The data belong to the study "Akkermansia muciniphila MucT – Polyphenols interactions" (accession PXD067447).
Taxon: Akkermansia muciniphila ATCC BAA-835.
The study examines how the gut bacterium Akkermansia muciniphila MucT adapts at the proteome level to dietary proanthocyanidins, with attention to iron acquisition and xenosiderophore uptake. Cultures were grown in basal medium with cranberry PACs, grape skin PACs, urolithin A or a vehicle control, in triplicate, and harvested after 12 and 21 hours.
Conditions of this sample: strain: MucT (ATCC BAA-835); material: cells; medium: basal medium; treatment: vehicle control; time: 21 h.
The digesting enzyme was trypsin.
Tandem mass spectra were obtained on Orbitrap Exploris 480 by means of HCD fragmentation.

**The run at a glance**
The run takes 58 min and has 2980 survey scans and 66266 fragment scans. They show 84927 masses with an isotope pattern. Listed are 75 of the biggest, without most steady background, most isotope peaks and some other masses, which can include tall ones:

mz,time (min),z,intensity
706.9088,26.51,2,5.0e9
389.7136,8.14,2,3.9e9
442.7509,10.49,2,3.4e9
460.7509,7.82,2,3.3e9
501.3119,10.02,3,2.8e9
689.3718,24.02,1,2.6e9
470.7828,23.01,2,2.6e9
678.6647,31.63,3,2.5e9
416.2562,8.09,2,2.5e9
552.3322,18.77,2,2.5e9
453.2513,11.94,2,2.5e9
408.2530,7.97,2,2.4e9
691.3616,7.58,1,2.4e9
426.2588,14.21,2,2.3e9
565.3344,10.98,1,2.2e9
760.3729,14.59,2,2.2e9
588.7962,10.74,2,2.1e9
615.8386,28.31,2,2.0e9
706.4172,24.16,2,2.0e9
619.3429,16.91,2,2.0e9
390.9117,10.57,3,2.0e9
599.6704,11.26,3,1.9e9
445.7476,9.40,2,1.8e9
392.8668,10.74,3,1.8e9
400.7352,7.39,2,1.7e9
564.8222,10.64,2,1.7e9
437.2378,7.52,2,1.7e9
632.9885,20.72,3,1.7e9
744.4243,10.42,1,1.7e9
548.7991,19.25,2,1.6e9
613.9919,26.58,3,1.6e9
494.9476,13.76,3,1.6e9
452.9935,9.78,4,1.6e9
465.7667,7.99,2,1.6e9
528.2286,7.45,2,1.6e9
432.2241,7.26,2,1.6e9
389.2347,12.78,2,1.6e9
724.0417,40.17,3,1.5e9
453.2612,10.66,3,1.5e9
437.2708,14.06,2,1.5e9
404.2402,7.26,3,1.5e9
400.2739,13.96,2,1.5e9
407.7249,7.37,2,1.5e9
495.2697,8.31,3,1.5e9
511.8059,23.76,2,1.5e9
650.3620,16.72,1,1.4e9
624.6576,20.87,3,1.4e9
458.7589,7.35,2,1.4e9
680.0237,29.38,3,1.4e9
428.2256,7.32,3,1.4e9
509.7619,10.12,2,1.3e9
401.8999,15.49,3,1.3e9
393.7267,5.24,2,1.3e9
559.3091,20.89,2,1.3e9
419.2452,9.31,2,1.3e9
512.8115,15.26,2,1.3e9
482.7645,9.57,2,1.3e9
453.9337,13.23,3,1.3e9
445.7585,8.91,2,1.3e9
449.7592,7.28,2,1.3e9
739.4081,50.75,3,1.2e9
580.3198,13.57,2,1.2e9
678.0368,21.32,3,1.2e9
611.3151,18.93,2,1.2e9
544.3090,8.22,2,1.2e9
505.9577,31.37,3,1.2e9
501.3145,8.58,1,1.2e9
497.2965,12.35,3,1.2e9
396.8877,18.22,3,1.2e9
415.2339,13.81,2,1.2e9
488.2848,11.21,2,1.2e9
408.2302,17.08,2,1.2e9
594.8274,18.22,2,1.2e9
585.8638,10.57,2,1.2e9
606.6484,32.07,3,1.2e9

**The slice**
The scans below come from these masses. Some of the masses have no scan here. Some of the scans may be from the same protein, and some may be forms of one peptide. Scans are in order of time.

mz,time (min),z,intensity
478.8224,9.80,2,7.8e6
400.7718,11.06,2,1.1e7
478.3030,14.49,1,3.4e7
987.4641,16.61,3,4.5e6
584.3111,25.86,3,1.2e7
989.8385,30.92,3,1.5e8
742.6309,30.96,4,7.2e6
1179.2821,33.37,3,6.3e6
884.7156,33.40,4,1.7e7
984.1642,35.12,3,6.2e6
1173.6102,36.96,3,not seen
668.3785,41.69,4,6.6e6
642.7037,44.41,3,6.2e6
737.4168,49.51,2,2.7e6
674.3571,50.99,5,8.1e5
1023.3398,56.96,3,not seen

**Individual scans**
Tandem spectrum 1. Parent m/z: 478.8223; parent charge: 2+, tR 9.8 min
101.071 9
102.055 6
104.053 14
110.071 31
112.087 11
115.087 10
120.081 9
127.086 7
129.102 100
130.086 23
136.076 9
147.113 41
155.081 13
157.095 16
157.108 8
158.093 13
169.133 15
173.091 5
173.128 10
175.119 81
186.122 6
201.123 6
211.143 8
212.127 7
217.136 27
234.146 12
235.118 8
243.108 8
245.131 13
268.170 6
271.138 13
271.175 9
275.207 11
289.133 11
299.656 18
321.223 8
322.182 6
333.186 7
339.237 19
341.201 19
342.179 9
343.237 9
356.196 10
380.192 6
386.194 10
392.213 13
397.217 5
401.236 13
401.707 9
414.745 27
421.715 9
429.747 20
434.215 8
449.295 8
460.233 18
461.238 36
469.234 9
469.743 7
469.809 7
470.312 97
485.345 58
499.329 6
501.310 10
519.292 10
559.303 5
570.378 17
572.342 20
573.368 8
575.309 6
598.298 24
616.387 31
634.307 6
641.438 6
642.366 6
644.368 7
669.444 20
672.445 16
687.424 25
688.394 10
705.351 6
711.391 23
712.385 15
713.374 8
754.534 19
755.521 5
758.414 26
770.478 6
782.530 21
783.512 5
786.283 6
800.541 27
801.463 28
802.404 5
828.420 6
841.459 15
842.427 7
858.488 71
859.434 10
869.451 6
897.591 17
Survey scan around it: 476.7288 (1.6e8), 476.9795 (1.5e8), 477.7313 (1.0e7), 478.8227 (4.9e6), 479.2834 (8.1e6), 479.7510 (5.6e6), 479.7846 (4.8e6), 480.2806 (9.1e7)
Assignments: parent-NH3++ = 470.312; y1 = 175.119; y7 = 800.541; b7 = 782.530; b6 = 669.444; a7 = 754.534; b5 = 570.378; y6 = 672.445; y1-NH3 = 158.093; imm. R-NH3 = 112.087; y2-NH3 = 271.175; y1-H2O = 157.108; y5 = 573.368; y7-NH3 = 783.512
Leading candidate: RKVSVVLR
Posterior probability: 0.99
Source protein: Protein translocase subunit SecA (secA, B2UPV6)

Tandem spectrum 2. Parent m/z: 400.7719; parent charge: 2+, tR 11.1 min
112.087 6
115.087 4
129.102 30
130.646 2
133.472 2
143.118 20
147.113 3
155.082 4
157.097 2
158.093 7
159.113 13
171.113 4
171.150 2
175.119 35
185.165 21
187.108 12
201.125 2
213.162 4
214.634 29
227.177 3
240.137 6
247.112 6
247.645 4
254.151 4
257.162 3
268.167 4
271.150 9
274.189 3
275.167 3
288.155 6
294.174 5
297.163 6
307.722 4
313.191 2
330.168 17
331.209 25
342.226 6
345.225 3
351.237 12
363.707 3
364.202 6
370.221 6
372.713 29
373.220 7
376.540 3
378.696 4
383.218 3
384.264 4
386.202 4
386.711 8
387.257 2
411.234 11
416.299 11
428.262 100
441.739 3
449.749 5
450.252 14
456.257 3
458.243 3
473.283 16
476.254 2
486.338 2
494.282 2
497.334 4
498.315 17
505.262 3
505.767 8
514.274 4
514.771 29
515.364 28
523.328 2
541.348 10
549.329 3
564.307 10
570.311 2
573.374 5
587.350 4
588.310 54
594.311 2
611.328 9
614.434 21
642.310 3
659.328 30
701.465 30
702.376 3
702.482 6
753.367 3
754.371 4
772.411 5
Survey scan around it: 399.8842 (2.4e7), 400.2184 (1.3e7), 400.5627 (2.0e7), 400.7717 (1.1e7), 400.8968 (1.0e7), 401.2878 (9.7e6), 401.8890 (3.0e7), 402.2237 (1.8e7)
Assignments: y1-H2O = 129.102; y6 = 701.465; y4 = 515.364; y5 = 614.434; a2 = 159.113; y6++ = 351.237; b2 = 187.108; y3 = 416.299; imm. R-NH3 = 112.087; y6-H2O++ = 342.226; b3-H2O = 268.167; y5++ = 307.722; y1 = 147.113
Leading candidate: VSVVLRK
Posterior probability: 0.95
Source protein: Protein translocase subunit SecA (secA, B2UPV6)

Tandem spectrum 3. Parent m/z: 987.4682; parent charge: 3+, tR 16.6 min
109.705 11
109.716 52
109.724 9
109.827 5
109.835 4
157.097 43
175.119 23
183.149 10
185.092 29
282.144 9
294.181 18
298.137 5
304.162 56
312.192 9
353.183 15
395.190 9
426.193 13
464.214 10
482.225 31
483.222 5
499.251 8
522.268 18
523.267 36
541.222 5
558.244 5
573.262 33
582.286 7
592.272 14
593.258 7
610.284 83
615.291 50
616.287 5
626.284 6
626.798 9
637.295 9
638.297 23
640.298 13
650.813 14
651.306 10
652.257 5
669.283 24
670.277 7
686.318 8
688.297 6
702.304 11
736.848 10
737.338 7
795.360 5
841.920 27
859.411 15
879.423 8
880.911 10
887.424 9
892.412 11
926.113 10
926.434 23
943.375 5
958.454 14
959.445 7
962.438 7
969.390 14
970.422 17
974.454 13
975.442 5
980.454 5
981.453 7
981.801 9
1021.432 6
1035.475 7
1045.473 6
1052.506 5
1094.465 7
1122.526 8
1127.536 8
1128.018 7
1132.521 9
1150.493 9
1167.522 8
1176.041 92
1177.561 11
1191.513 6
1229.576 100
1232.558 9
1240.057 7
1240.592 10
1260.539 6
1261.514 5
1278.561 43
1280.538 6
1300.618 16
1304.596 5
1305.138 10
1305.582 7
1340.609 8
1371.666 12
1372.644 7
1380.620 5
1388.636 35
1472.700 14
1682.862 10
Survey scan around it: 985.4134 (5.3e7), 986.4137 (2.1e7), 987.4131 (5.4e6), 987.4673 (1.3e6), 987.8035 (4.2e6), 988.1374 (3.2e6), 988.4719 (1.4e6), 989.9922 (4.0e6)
Assignments: y12 = 1229.576; y23++ = 1176.041; b6 = 610.284; y2 = 304.162; y12++ = 615.291; a2 = 157.097; b12 = 1278.561; y27++ = 1388.636; y5 = 573.262; b5 = 482.225; b2 = 185.092; y17++ = 841.920; int PGQEEQ = 669.283; y1 = 175.119; int PIT-H2O = 294.181; y13 = 1300.618; b4 = 353.183; y13++ = 650.813; b6-H2O = 592.272; y28+++ = 958.454; y15 = 1472.700; y9 = 974.454; y14 = 1371.666; y6 = 702.304; b9 = 892.412; y15++ = 736.848; b5-H2O = 464.214; int PPAE = 395.190; y8 = 887.424; parent-NH3+++ = 981.801; b3 = 282.144; y11 = 1132.521; int PIT = 312.192; b11 = 1150.493; y22++ = 1127.536; y14++ = 686.318; b6-NH3 = 593.258; parent-H2O+++ = 981.453; a6 = 582.286; y10 = 1045.473; b12-H2O = 1260.539; y25++ = 1304.596; int PGQEE = 541.222; b12-NH3 = 1261.514; int PAE = 298.137; y11-NH3++ = 558.244
Leading candidate: SPPAEQPGQEEQPITAAPSASGKEPGDER
Posterior probability: 0.99
Source protein: Uncharacterized protein (Amuc_0364, B2UMZ7)

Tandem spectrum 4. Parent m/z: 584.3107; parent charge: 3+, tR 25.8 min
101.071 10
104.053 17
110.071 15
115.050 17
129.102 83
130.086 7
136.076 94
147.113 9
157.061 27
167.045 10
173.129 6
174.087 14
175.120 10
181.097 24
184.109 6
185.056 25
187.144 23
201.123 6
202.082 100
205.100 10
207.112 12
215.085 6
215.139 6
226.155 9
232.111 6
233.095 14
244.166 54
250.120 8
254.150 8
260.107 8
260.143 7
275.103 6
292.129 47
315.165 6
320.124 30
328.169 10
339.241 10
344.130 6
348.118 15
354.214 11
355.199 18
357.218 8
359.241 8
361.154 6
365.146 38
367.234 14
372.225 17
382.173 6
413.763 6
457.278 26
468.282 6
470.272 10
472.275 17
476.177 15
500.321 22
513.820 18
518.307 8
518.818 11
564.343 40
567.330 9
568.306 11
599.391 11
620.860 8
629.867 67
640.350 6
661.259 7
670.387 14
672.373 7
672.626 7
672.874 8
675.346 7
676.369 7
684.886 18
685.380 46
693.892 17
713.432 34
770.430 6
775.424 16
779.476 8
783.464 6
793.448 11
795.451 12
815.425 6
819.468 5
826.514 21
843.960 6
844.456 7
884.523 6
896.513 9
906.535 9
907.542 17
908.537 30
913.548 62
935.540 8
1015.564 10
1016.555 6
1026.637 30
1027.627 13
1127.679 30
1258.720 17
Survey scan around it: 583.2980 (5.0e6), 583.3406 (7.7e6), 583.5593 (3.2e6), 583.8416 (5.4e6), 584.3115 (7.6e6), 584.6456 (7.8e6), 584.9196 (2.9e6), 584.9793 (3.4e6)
Assignments: b2 = 202.082; imm. Y = 136.076; y1-H2O = 129.102; y11++ = 629.867; y8 = 913.548; y2 = 244.166; int YQ = 292.129; y12-NH3++ = 685.380; y10++ = 564.343; b3 = 365.146; y6 = 713.432; y10 = 1127.679; y9 = 1026.637; y8++ = 457.278; b2-NH3 = 185.056; int TL-CO = 187.144; y4 = 500.321; y7 = 826.514; y9++ = 513.820; y12-H2O++ = 684.886; y3-NH3 = 355.199; imm. M = 104.053; y11 = 1258.720; y12++ = 693.892; y3 = 372.225; y13++ = 775.424; b4-NH3 = 476.177; b3-NH3 = 348.118; int MT = 233.095; a2 = 174.087; y5 = 599.391; y3-H2O = 354.214; int MT-CO = 205.100; imm. Q = 101.071; int NVKQ = 470.272; y1 = 147.113; y8-NH3 = 896.513; y2-H2O = 226.155; y11-H2O++ = 620.860; y6++ = 357.218; int QM = 260.107; y1-NH3 = 130.086; int MT-H2O = 215.085; int SLN = 315.165; int QMT = 361.154; int TL = 215.139; int QM-CO = 232.111; y7++ = 413.763; int LS-CO = 173.129; int LS = 201.123
Leading candidate: SNYQMTLSLNVKQPK
Posterior probability: 0.99
Source protein: Uncharacterized protein (Amuc_0364, B2UMZ7)

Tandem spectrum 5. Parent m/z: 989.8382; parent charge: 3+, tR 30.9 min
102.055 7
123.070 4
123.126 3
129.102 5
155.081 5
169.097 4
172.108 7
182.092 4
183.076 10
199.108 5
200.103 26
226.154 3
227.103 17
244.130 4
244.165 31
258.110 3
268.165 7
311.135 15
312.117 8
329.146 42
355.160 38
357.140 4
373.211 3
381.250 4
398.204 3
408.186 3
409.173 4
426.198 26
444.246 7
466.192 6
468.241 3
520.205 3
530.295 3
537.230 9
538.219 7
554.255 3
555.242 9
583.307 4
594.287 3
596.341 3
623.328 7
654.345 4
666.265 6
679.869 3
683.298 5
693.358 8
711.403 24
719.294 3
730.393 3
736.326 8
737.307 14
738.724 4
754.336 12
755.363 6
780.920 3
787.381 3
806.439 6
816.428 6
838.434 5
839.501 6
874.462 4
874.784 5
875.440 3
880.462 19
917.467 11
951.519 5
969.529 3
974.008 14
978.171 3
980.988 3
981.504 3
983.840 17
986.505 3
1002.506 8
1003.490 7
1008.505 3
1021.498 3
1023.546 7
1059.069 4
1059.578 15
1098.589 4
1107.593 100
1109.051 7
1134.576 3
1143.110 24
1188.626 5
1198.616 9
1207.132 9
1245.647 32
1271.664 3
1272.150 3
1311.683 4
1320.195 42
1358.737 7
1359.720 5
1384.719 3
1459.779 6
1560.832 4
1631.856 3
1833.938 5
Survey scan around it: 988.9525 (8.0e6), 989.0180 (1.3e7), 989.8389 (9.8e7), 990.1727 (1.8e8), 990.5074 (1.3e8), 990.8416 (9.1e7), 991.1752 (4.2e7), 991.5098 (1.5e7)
Assignments: y22++ = 1107.593; y26++ = 1320.195; b3 = 329.146; int PEQ = 355.160; y12 = 1245.647; y2 = 244.165; b2 = 200.103; b4 = 426.198; y23++ = 1143.110; y7 = 711.403; y26+++ = 880.462; int EP = 227.103; parent-H2O+++ = 983.840; y10 = 1059.578; b3-H2O = 311.135; y19++ = 974.008; b7-NH3 = 737.307; b7 = 754.336; y18++ = 917.467; b2-NH3 = 183.076; b5-H2O = 537.230; b5 = 555.242; y24-NH3++ = 1198.616; y24++ = 1207.132; b3-NH3 = 312.117; b7-H2O = 736.326; y13 = 1358.737; b10-H2O = 1003.490; imm. E = 102.055; y20++ = 1023.546; b5-NH3 = 538.219; a2 = 172.108; y12++ = 623.328; int PAV = 268.165; y4 = 444.246; y14 = 1459.779; y8 = 839.501; y16++ = 816.428; b6-NH3 = 666.265; y11 = 1188.626; b6 = 683.298; int EP-CO = 199.108; y1-H2O = 129.102; y18 = 1833.938; b4-NH3 = 409.173; b2-H2O = 182.092; y22-H2O++ = 1098.589; y15 = 1560.832; int PAVISD = 583.307; int AP = 169.097; y21++ = 1059.069; int PAVI = 381.250; y26-NH3++ = 1311.683; y16 = 1631.856; y14++ = 730.393; y13++ = 679.869; b11 = 1134.576; y25++ = 1271.664; b10 = 1021.498; a4 = 398.204; y3 = 373.211; y2-H2O = 226.154; int EQ = 258.110; b4-H2O = 408.186; y27++ = 1384.719; y6-H2O = 596.341; y10++ = 530.295; int PEQAPA = 594.287; y15++ = 780.920
Leading candidate: QAEPEQAPAVISDATTIGEGYKPAVAEPK
Posterior probability: 0.99
Source protein: Protein translocase subunit SecA (secA, B2UPV6)

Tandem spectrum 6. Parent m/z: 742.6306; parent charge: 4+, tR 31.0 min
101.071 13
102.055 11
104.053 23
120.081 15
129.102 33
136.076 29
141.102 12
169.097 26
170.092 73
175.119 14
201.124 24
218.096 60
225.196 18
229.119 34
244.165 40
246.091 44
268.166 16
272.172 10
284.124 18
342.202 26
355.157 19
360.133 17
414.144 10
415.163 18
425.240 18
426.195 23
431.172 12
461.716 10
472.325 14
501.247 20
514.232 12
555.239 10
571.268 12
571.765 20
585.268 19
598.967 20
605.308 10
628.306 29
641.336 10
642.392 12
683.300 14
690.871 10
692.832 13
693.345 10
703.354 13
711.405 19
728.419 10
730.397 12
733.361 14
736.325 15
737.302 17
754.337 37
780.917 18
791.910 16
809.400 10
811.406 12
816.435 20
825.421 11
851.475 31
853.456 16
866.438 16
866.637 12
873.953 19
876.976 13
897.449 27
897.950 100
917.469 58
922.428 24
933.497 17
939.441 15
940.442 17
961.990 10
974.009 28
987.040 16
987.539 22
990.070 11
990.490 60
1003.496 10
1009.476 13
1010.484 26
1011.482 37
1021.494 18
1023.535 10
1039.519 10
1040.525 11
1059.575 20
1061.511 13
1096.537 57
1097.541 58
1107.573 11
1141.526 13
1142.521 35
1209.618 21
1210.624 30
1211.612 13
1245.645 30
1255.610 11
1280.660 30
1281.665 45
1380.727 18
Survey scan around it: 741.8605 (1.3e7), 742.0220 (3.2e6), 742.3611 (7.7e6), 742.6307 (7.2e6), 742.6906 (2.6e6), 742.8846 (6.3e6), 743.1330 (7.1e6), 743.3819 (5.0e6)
Same neutral mass as scan 5, in a different charge state and at about the same time. The peaks in common include that scan's y12, y14++, y15++, y16++, y18++, y19++, y20++ and y22++.
Assignments: y18++ = 917.469; y2 = 244.165; b7 = 754.337; y1-H2O = 129.102; y12 = 1245.645; imm. Y = 136.076; y19++ = 974.009; b9 = 922.428; b4 = 426.195; y10 = 1059.575; y16++ = 816.435; y17++ = 873.953; y7 = 711.405; y15++ = 780.917; b10 = 1021.494; b7-NH3 = 737.302; int PAV = 268.166; b7-H2O = 736.325; b6 = 683.300; a1 = 101.071; y14++ = 730.397; y22++ = 1107.573; imm. E = 102.055; b10-H2O = 1003.496; b5 = 555.239; y20++ = 1023.535
Leading candidate: QAEPEQAPAVISDATTIGEGYKPAVAEPK
Posterior probability: 0.99
Source protein: Protein translocase subunit SecA (secA, B2UPV6)
Another precursor seems to contribute: NMGGAPDAMVAIGADHEDIAIR, 3+, precursor 742.02. Ions: y1 = 175.119; b2 = 246.091; b4 = 360.133; b5 = 431.172; y4 = 472.325; y7 = 853.456; y9 = 1039.519; y10 = 1096.537; y11 = 1209.618; y12 = 1280.660

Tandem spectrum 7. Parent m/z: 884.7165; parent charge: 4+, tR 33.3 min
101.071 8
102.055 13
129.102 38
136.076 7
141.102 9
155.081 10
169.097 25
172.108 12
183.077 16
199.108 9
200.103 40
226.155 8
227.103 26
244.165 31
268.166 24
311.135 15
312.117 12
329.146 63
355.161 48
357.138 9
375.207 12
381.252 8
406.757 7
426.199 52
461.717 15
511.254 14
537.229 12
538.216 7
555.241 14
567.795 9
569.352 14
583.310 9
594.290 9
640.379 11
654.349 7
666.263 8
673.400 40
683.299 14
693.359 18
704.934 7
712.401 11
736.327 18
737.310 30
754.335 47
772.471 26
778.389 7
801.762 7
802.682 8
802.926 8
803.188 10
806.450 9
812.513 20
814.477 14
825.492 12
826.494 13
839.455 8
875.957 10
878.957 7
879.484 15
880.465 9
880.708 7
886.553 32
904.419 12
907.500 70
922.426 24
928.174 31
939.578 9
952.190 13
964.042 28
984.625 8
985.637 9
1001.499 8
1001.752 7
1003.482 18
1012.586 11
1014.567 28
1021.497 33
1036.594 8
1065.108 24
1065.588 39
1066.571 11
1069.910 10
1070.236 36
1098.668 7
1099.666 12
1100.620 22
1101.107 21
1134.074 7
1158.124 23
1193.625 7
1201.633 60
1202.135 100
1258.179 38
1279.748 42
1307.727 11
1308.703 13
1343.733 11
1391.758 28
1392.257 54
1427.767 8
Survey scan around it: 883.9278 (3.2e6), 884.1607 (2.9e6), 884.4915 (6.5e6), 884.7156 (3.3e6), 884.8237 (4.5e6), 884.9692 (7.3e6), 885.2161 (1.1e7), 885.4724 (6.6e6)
Relative to scan 6, the neutral mass is about 568.34 Da heavier. The peaks in common include scan 6's b4, b5, b6, b7, b9, b10 and y2. Shifted by that mass, divided by the ion's charge: scan 6's y7 to 1279.748 (y12 here), y14++ to 1014.567 (y19++ here), y16++ to 1100.620 (y21++ here), y17++ to 1158.124 (y22++ here), y18++ to 1201.633 (y23++ here).
Assignments: y23++ isotope = 1202.135; y17++ = 907.500; b3 = 329.146; y23++ = 1201.633; y27++ isotope = 1392.257; b4 = 426.199; int PEQ = 355.161; b7 = 754.335; y12 = 1279.748; b2 = 200.103; y24++ = 1258.179; y1-H2O = 129.102; y31+++ isotope = 1070.236; b10 = 1021.497; y2 = 244.165; y27+++ = 928.174; b7-NH3 = 737.310; y19++ = 1014.567; y27++ = 1391.758; y18++ = 964.042; int EP = 227.103; int AP = 169.097; int PAV = 268.166; b9 = 922.426; y22++ = 1158.124; y21++ = 1100.620; y7 = 812.513; b7-H2O = 736.327; b10-H2O = 1003.482; b2-NH3 = 183.077; b3-H2O = 311.135; b5 = 555.241; y15++ = 814.477; int PKLVM = 569.352; b6 = 683.299; imm. E = 102.055; b9-H2O = 904.419; b5-H2O = 537.229; y3 = 375.207; b3-NH3 = 312.117; a2 = 172.108; y9 = 1012.586; y12++ = 640.379; y25++ = 1307.727; y31+++ = 1069.910; parent-NH3++++ = 880.465; int PEQAPA = 594.290; int PAVISD = 583.310; int EP-CO = 199.108; int AP-CO = 141.102; y31++++ isotope = 802.926; y2-H2O = 226.155; a1 = 101.071; y31++++ = 802.682; int PAVI = 381.252; parent-NH3++++ isotope = 880.708; imm. Y = 136.076; y7++ = 406.757; b5-NH3 = 538.216
Leading candidate: QAEPEQAPAVISDATTIGEGYKPAVAEPKLVMPK
Posterior probability: 0.99
Source protein: Protein translocase subunit SecA (secA, B2UPV6)

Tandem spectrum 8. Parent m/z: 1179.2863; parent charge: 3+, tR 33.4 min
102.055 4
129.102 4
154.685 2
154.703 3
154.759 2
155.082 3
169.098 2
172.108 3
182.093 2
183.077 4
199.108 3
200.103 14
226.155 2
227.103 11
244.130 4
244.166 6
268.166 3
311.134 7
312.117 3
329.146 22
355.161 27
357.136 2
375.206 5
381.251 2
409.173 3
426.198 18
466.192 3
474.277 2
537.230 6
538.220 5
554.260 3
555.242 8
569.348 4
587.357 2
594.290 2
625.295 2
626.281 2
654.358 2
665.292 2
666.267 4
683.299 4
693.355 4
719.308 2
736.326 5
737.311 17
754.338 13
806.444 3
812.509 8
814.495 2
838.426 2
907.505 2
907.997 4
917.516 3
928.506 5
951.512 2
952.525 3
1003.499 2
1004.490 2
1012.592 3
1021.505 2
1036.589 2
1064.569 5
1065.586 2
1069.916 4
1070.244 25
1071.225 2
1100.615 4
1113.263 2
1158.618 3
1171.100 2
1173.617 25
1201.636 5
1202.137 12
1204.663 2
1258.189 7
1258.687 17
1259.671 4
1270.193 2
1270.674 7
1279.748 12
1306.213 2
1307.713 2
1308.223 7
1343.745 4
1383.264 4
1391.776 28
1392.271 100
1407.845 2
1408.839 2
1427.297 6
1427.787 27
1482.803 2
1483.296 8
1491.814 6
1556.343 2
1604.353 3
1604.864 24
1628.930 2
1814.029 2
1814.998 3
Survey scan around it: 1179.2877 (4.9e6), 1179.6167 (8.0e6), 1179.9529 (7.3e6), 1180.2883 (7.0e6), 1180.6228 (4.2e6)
Same neutral mass as scan 7, in a different charge state and at about the same time. The peaks in common include scan 7's y9, y12, y17++, y21++, y23++, y24++, y25++ and y27++.
Assignments: y27++ = 1391.776; int PEQ = 355.161; parent-NH3+++ = 1173.617; b3 = 329.146; b4 = 426.198; b7-NH3 = 737.311; y24++ isotope = 1258.687; b2 = 200.103; b7 = 754.338; y12 = 1279.748; y23++ isotope = 1202.137; int EP = 227.103; y7 = 812.509; b5 = 555.242; y29-NH3++ isotope = 1483.296; b3-H2O = 311.134; y24++ = 1258.189; b5-H2O = 537.230; y2 = 244.166; y28++ = 1427.297; y3 = 375.206; y23++ = 1201.636; b5-NH3 = 538.220; b7-H2O = 736.326; int PKLVM = 569.348; b6-NH3 = 666.267; b6 = 683.299; y27-NH3++ = 1383.264; y1-H2O = 129.102; b2-NH3 = 183.077; imm. E = 102.055; y21++ = 1100.615; a2 = 172.108; b3-NH3 = 312.117; y31++ = 1604.353; b4-NH3 = 409.173; int PAV = 268.166; int EP-CO = 199.108; y9 = 1012.592; y13 isotope = 1408.839; y29-NH3++ = 1482.803; y2-H2O = 226.155; y25++ = 1307.713; int PAVI = 381.251; b6-H2O = 665.292; y5 = 587.357; y13 = 1407.845; int PEQAPA = 594.290; y17++ = 907.505; int AP = 169.098; y4 = 474.277; b2-H2O = 182.093; b10 = 1021.505; b10-H2O = 1003.499
Leading candidate: QAEPEQAPAVISDATTIGEGYKPAVAEPKLVMPK
Posterior probability: 0.99
Source protein: Protein translocase subunit SecA (secA, B2UPV6)

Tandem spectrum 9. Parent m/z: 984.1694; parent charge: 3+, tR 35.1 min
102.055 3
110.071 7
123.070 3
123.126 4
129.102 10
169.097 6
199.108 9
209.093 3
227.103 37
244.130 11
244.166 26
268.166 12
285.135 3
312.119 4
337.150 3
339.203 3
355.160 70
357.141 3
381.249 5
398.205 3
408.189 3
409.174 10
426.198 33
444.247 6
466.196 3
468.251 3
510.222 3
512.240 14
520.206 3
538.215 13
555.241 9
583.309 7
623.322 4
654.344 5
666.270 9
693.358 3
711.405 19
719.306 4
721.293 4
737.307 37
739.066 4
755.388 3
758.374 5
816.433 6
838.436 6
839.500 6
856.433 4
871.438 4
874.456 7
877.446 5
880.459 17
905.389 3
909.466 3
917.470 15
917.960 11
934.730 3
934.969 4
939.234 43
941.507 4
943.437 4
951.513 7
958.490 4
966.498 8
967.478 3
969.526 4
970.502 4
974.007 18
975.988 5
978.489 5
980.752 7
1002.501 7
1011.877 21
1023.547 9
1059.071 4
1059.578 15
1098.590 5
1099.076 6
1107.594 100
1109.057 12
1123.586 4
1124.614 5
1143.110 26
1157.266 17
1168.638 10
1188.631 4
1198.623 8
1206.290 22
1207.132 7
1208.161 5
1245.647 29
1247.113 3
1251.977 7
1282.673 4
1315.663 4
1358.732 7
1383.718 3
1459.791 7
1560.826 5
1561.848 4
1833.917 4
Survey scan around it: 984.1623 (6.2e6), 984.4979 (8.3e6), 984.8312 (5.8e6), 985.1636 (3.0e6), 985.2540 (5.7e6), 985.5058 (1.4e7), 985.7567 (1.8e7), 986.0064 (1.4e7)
Compared with scan 5, the neutral mass is about 17.01 Da lighter. Recurring here: that scan's y18++, y19++, y20++, y21++, y22++, y23++, y24++ and y26+++.
Assignments: y22++ = 1107.594; int PEQ = 355.160; int EP = 227.103; b7 = 737.307; int PEQA = 426.198; y12 = 1245.647; y23++ = 1143.110; y2 = 244.166; y7 = 711.405; y19++ = 974.007; y26+++ = 880.459; y18++ = 917.470; y10 = 1059.578; b5 = 538.215; int PAV = 268.166; y1-H2O = 129.102; b4 = 409.174; y20++ = 1023.547; b6 = 666.270; int EP-CO = 199.108; y24-NH3++ = 1198.623; y13 = 1358.732; int PAVISD = 583.309; y24++ = 1207.132; y14 = 1459.791; int AP = 169.097; y4 = 444.247; y16++ = 816.433; y22-NH3++ = 1099.076; y8 = 839.500; y15 = 1560.826; int PAVI = 381.249; y22-H2O++ = 1098.590; parent-NH3+++ = 978.489; y12++ = 623.322; b7-H2O = 719.306; y18 = 1833.917; y21++ = 1059.071; y11 = 1188.631; b3 = 312.119; int PEQ-H2O = 337.150; int EP-H2O = 209.093; int APAV = 339.203; imm. E = 102.055; b5-H2O = 520.206; b9 = 905.389; a5 = 510.222
Leading candidate: (pyro)-QAEPEQAPAVISDATTIGEGYKPAVAEPK
Posterior probability: 0.90
Source protein: Protein translocase subunit SecA (secA, B2UPV6)
Another precursor seems to contribute: AVASANATNPISIFVPCHR, 2+, precursor 984.51. Ions: y4 = 512.240; y6 = 758.374; y8 = 958.490; y11 = 1282.673; y12 = 1383.718

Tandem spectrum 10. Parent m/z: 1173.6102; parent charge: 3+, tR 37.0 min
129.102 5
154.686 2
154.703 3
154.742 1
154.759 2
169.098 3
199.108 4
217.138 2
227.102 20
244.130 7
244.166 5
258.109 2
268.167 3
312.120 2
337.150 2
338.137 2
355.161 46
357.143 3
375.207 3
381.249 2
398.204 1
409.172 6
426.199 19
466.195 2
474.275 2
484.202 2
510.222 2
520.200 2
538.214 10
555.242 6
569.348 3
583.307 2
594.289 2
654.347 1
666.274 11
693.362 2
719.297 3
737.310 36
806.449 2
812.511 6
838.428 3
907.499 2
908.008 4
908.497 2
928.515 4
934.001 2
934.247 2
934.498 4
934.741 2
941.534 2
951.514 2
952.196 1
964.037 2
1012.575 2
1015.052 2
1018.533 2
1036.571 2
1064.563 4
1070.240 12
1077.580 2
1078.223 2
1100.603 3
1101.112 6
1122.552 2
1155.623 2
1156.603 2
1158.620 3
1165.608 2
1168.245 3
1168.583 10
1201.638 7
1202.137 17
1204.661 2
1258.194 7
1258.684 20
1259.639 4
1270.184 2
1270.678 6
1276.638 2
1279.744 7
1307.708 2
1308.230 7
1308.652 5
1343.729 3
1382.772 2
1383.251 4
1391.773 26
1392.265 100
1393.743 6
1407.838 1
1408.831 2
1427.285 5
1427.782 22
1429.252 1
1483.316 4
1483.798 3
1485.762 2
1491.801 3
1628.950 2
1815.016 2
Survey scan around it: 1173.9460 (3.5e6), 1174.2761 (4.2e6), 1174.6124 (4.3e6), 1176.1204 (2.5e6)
Compared with scan 7, the neutral mass is about 17.03 Da lighter. Shared peaks include that scan's y12, y17++, y18++, y21++, y23++, y24++, y25++ and y27++. Shifted by that mass: scan 7's b3 to 312.120, b4 to 409.172, b5 to 538.214, b6 to 666.274, b7 to 737.310.
Assignments: int PEQ = 355.161; b7 = 737.310; y27++ = 1391.773; int PEQA = 426.199; y23++ isotope = 1202.137; b6 = 666.274; b5 = 538.214; y12 = 1279.744; y23++ = 1201.638; y24++ = 1258.194; y7 = 812.511; y21++ isotope = 1101.112; b4 = 409.172; y2 = 244.166; y28++ = 1427.285; y1-H2O = 129.102; y17++ isotope = 908.008; y27-NH3++ = 1383.251; b7-H2O = 719.297; int PKLVM = 569.348; y21++ = 1100.603; int PAV = 268.167; y3 = 375.207; y25++ = 1307.708; y4 = 474.275; int PAVISD = 583.307; b5-H2O = 520.200; int PEQ-H2O = 337.150; y9 = 1012.575; y17++ = 907.499; int PAVI = 381.249; a5 = 510.222; b3 = 312.120; y18++ = 964.037; int EPEQ = 484.202; int PEQAPA = 594.289; y13 isotope = 1408.831; y27-H2O++ = 1382.772; y8 = 941.534; y13 = 1407.838
Leading candidate: (pyro)-QAEPEQAPAVISDATTIGEGYKPAVAEPKLVMPK
Posterior probability: 0.99
Source protein: Protein translocase subunit SecA (secA, B2UPV6)

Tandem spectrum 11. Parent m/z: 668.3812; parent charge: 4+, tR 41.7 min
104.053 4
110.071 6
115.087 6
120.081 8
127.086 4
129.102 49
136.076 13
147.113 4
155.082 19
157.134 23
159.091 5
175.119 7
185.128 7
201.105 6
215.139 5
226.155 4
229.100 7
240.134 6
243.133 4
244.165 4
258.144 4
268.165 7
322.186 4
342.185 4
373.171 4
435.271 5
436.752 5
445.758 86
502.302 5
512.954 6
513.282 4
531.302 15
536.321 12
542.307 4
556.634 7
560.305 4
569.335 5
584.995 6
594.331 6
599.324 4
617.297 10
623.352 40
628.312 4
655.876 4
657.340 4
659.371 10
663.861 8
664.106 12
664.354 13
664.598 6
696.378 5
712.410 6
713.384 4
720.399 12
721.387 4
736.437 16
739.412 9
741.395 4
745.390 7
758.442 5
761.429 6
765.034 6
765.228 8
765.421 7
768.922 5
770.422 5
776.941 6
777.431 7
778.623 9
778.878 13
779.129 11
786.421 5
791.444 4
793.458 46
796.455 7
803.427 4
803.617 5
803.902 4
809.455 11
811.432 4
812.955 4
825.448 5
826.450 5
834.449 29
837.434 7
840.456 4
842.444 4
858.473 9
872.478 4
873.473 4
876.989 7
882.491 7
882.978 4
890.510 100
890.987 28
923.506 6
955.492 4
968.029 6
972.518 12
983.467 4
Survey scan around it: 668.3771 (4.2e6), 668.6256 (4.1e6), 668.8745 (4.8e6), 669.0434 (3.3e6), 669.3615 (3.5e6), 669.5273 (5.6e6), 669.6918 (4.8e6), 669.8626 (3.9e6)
Assignments: y8 = 890.510; y8++ = 445.758; y7 = 793.458; y5 = 623.352; b14++ = 834.449; b15++ = 890.987; int PG = 155.082; y6 = 736.437; b12++ = 720.399; b8 = 972.518; y4 = 536.321; b5 = 617.297; b7 = 858.473; imm. F = 120.081; int PM = 229.100; b14+++ = 556.634; b6 = 745.390; int LPG = 268.165; y1 = 175.119; b13+++ = 512.954; b15+++ = 594.331; b2-H2O = 240.134; int PM-CO = 201.105; b17++ = 968.029; y8-H2O++ = 436.752; b13++ = 768.922; int PKLEPM = 696.378; b14-H2O++ = 825.448; y9++ = 502.302; int TL = 215.139; y3 = 435.271; imm. M = 104.053; int PK = 226.155; b11++ = 655.876; y8-NH3 = 873.473; b3 = 373.171; int PML = 342.185; y2 = 322.186; b7-H2O = 840.456; int LE = 243.133; b8-NH3 = 955.492; int PG-CO = 127.086; b2 = 258.144
Leading candidate: KEDMLKLNPKLEPMLPGLSTLFR
Posterior probability: 0.90
Source protein: Uncharacterized protein (Amuc_0364, B2UMZ7)

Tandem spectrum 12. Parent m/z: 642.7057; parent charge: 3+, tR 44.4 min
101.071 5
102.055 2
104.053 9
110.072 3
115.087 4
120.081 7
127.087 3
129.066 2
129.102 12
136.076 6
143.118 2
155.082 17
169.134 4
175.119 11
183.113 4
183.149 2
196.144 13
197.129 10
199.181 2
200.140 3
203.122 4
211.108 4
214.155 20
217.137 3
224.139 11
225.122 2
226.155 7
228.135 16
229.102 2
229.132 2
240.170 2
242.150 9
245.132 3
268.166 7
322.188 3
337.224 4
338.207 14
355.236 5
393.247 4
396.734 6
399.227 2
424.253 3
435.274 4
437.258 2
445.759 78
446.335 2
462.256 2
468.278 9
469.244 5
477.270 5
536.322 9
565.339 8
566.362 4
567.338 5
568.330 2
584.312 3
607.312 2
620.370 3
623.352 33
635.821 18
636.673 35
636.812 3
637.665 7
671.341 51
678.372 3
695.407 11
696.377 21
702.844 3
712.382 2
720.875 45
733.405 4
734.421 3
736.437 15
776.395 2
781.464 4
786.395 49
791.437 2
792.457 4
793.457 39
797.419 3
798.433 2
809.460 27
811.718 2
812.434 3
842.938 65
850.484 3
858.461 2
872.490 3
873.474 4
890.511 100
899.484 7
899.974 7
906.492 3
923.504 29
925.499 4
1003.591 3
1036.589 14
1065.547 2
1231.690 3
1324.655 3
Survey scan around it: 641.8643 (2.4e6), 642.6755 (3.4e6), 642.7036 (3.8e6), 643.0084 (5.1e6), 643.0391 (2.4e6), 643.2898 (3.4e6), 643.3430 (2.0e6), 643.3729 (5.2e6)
Relative to scan 11, the neutral mass is about 744.40 Da lighter. Recurring here: that scan's y2, y3, y4, y5, y6, y7, y8 and y8++. Shifted by that mass, divided by the ion's charge: scan 11's b14++ to 462.256 (b8++ here).
Assignments: y8 = 890.511; y8++ = 445.759; y7 = 793.457; y5 = 623.352; b8 = 923.504; int PKLEPM = 696.377; int PG = 155.082; b2 = 228.135; y6 = 736.437; b9 = 1036.589; b6 = 695.407; y1 = 175.119; y4 = 536.322; imm. M = 104.053; int PKLEP = 565.339; int PK = 226.155; int LPG = 268.166; imm. F = 120.081; b7++ = 396.734; b2-NH3 = 211.108; b7 = 792.457; b5 = 566.362; y3 = 435.274; int ML-CO = 217.137; y9 = 1003.591; int PG-CO = 127.087; int ML = 245.132; y2 = 322.188; y11 = 1231.690; a2 = 200.140; int PM = 229.102; b8++ = 462.256; imm. E = 102.055
Leading candidate: LNPKLEPMLPGLSTLFR
Posterior probability: 0.90
Source protein: Uncharacterized protein (Amuc_0364, B2UMZ7)

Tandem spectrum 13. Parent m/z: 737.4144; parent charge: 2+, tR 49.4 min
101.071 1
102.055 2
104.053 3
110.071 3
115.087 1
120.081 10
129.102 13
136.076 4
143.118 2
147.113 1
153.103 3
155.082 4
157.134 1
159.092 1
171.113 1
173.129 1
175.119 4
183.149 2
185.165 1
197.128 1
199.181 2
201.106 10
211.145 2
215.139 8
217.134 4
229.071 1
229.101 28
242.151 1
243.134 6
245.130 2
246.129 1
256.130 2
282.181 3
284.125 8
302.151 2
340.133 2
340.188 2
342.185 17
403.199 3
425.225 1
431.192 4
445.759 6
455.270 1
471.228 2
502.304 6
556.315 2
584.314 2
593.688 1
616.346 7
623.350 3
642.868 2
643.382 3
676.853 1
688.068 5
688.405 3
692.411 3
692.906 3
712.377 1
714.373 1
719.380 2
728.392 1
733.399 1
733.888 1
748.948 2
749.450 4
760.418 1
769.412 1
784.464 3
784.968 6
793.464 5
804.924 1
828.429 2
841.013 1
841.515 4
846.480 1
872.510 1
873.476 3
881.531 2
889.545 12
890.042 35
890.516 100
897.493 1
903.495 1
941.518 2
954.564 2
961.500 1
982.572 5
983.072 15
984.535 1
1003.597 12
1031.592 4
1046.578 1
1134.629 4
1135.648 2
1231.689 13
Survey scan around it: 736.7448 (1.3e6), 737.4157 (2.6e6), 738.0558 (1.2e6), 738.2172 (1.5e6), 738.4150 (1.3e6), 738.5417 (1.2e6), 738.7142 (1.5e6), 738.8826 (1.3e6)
Relative to scan 12, this peptide measures about 452.28 Da lighter. Recurring here: that scan's y1, y5, y7, y8, y8++, y9 and y11. Moved by the same mass: scan 12's b8 to 471.228 (b4 here), b9 to 584.314 (b5 here).
Assignments: y8 = 890.516; int PM = 229.101; int PML = 342.185; y11 = 1231.689; y9 = 1003.597; int PM-CO = 201.106; imm. F = 120.081; a2 = 215.139; y11++ = 616.346; b2 = 243.134; y8++ = 445.759; y9++ = 502.304; y7 = 793.464; y10 = 1134.629; y1 = 175.119; int PG = 155.082; imm. M = 104.053; y5 = 623.350; y8-NH3 = 873.476; int LP-CO = 183.149; imm. E = 102.055; int LP = 211.145; b5 = 584.314; b4 = 471.228; b3 = 340.188; int ML = 245.130; int GL-CO = 143.118; a5 = 556.315; int GL = 171.113; y8-H2O = 872.510
Leading candidate: LEPMLPGLSTLFR
Posterior probability: 0.99
Source protein: Uncharacterized protein (Amuc_0364, B2UMZ7)

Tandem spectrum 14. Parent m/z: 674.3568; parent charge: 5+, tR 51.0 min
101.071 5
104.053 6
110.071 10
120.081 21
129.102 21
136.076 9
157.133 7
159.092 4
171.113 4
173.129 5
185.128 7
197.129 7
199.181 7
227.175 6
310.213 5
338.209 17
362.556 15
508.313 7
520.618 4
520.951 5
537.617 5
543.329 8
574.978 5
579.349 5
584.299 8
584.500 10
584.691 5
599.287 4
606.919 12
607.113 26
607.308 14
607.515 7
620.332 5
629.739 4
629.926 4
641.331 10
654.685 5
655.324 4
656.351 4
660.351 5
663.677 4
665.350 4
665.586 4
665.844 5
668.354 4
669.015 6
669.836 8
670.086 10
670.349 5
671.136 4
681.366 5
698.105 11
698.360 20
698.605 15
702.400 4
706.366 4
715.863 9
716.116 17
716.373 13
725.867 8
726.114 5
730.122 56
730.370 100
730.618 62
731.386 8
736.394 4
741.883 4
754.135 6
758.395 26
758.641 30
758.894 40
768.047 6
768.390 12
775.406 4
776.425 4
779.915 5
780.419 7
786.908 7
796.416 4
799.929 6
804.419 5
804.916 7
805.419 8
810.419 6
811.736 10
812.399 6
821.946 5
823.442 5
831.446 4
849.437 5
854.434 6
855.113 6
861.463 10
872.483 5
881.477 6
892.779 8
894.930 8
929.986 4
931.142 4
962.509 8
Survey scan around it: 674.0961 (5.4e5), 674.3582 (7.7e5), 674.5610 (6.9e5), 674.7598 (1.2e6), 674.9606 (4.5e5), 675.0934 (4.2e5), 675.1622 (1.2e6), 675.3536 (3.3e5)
Assignments: b3 = 338.209; y9+++ = 362.556; imm. H = 110.071; y14++ = 861.463; y19+++ = 811.736; imm. Y = 136.076; y13++ isotope = 805.419; y9++ = 543.329; y21+++ = 892.779; y13++ = 804.916; a2 = 197.129; b5 = 508.313; imm. M = 104.053; y20+++ = 854.434; y18+++ = 768.047; a3 = 310.213; b6 = 579.349; imm. Q = 101.071; y15+++ = 620.332; imm. W = 159.092; y15++ = 929.986; y13-NH3++ = 796.416
Leading candidate: (pyro)-QIILGAIDKMWQEHLYNMDSLREGVRLR
Posterior probability: 0.90
Source protein: Protein translocase subunit SecA (secA, B2UPV6)

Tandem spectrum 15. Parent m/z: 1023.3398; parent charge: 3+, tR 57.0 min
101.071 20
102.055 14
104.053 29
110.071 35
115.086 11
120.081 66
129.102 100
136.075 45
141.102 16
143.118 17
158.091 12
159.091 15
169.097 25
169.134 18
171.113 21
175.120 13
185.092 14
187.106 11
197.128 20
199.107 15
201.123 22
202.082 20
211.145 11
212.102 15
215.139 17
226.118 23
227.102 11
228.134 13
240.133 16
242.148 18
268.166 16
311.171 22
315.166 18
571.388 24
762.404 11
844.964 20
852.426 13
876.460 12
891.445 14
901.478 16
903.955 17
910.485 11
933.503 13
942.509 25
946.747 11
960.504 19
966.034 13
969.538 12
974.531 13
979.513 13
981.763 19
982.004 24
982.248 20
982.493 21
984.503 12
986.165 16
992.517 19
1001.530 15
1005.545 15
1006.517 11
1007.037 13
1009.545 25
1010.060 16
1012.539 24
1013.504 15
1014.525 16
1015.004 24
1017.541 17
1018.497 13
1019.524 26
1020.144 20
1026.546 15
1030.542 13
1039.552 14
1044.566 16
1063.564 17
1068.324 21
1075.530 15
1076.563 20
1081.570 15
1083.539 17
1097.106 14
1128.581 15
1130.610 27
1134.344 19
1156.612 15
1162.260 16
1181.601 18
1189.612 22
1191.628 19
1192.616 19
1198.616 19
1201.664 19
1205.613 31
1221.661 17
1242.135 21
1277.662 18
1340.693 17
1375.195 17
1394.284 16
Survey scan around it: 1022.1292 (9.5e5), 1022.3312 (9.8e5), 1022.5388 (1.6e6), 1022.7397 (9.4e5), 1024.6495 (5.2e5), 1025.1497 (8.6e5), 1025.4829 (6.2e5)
Assignments: no assignments
Leading candidate: unidentified

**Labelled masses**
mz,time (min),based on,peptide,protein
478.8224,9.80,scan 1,RKVSVVLR,secA
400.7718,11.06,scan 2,VSVVLRK,secA
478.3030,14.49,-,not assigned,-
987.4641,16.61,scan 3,SPPAEQPGQEEQPITAAPSASGKEPGDER,Uncharacterized protein (B2UMZ7)
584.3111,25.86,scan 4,SNYQMTLSLNVKQPK,Uncharacterized protein (B2UMZ7)
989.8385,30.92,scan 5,QAEPEQAPAVISDATTIGEGYKPAVAEPK,secA
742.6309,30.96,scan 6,QAEPEQAPAVISDATTIGEGYKPAVAEPK,secA
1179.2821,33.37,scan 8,QAEPEQAPAVISDATTIGEGYKPAVAEPKLVMPK,secA
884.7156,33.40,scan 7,QAEPEQAPAVISDATTIGEGYKPAVAEPKLVMPK,secA
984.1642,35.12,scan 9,(pyro)-QAEPEQAPAVISDATTIGEGYKPAVAEPK,secA
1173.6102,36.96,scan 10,(pyro)-QAEPEQAPAVISDATTIGEGYKPAVAEPKLVMPK,secA
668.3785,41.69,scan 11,KEDMLKLNPKLEPMLPGLSTLFR,Uncharacterized protein (B2UMZ7)
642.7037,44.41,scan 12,LNPKLEPMLPGLSTLFR,Uncharacterized protein (B2UMZ7)
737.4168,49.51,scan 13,LEPMLPGLSTLFR,Uncharacterized protein (B2UMZ7)
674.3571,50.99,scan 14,(pyro)-QIILGAIDKMWQEHLYNMDSLREGVRLR,secA
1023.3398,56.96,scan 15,not assigned,-

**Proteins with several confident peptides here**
- Scans 1, 2, 5, 6, 7, 8, 9, 10 and 14: 5 peptides of Protein translocase subunit SecA (secA, B2UPV6). These scans cover residues 907-934 and 1032-1074 of its 1117 residues.
- Scans 3, 4, 11, 12 and 13: 5 peptides of Uncharacterized protein (Amuc_0364, B2UMZ7). These scans cover residues 60-88, 154-168 and 173-195 of its 526 residues.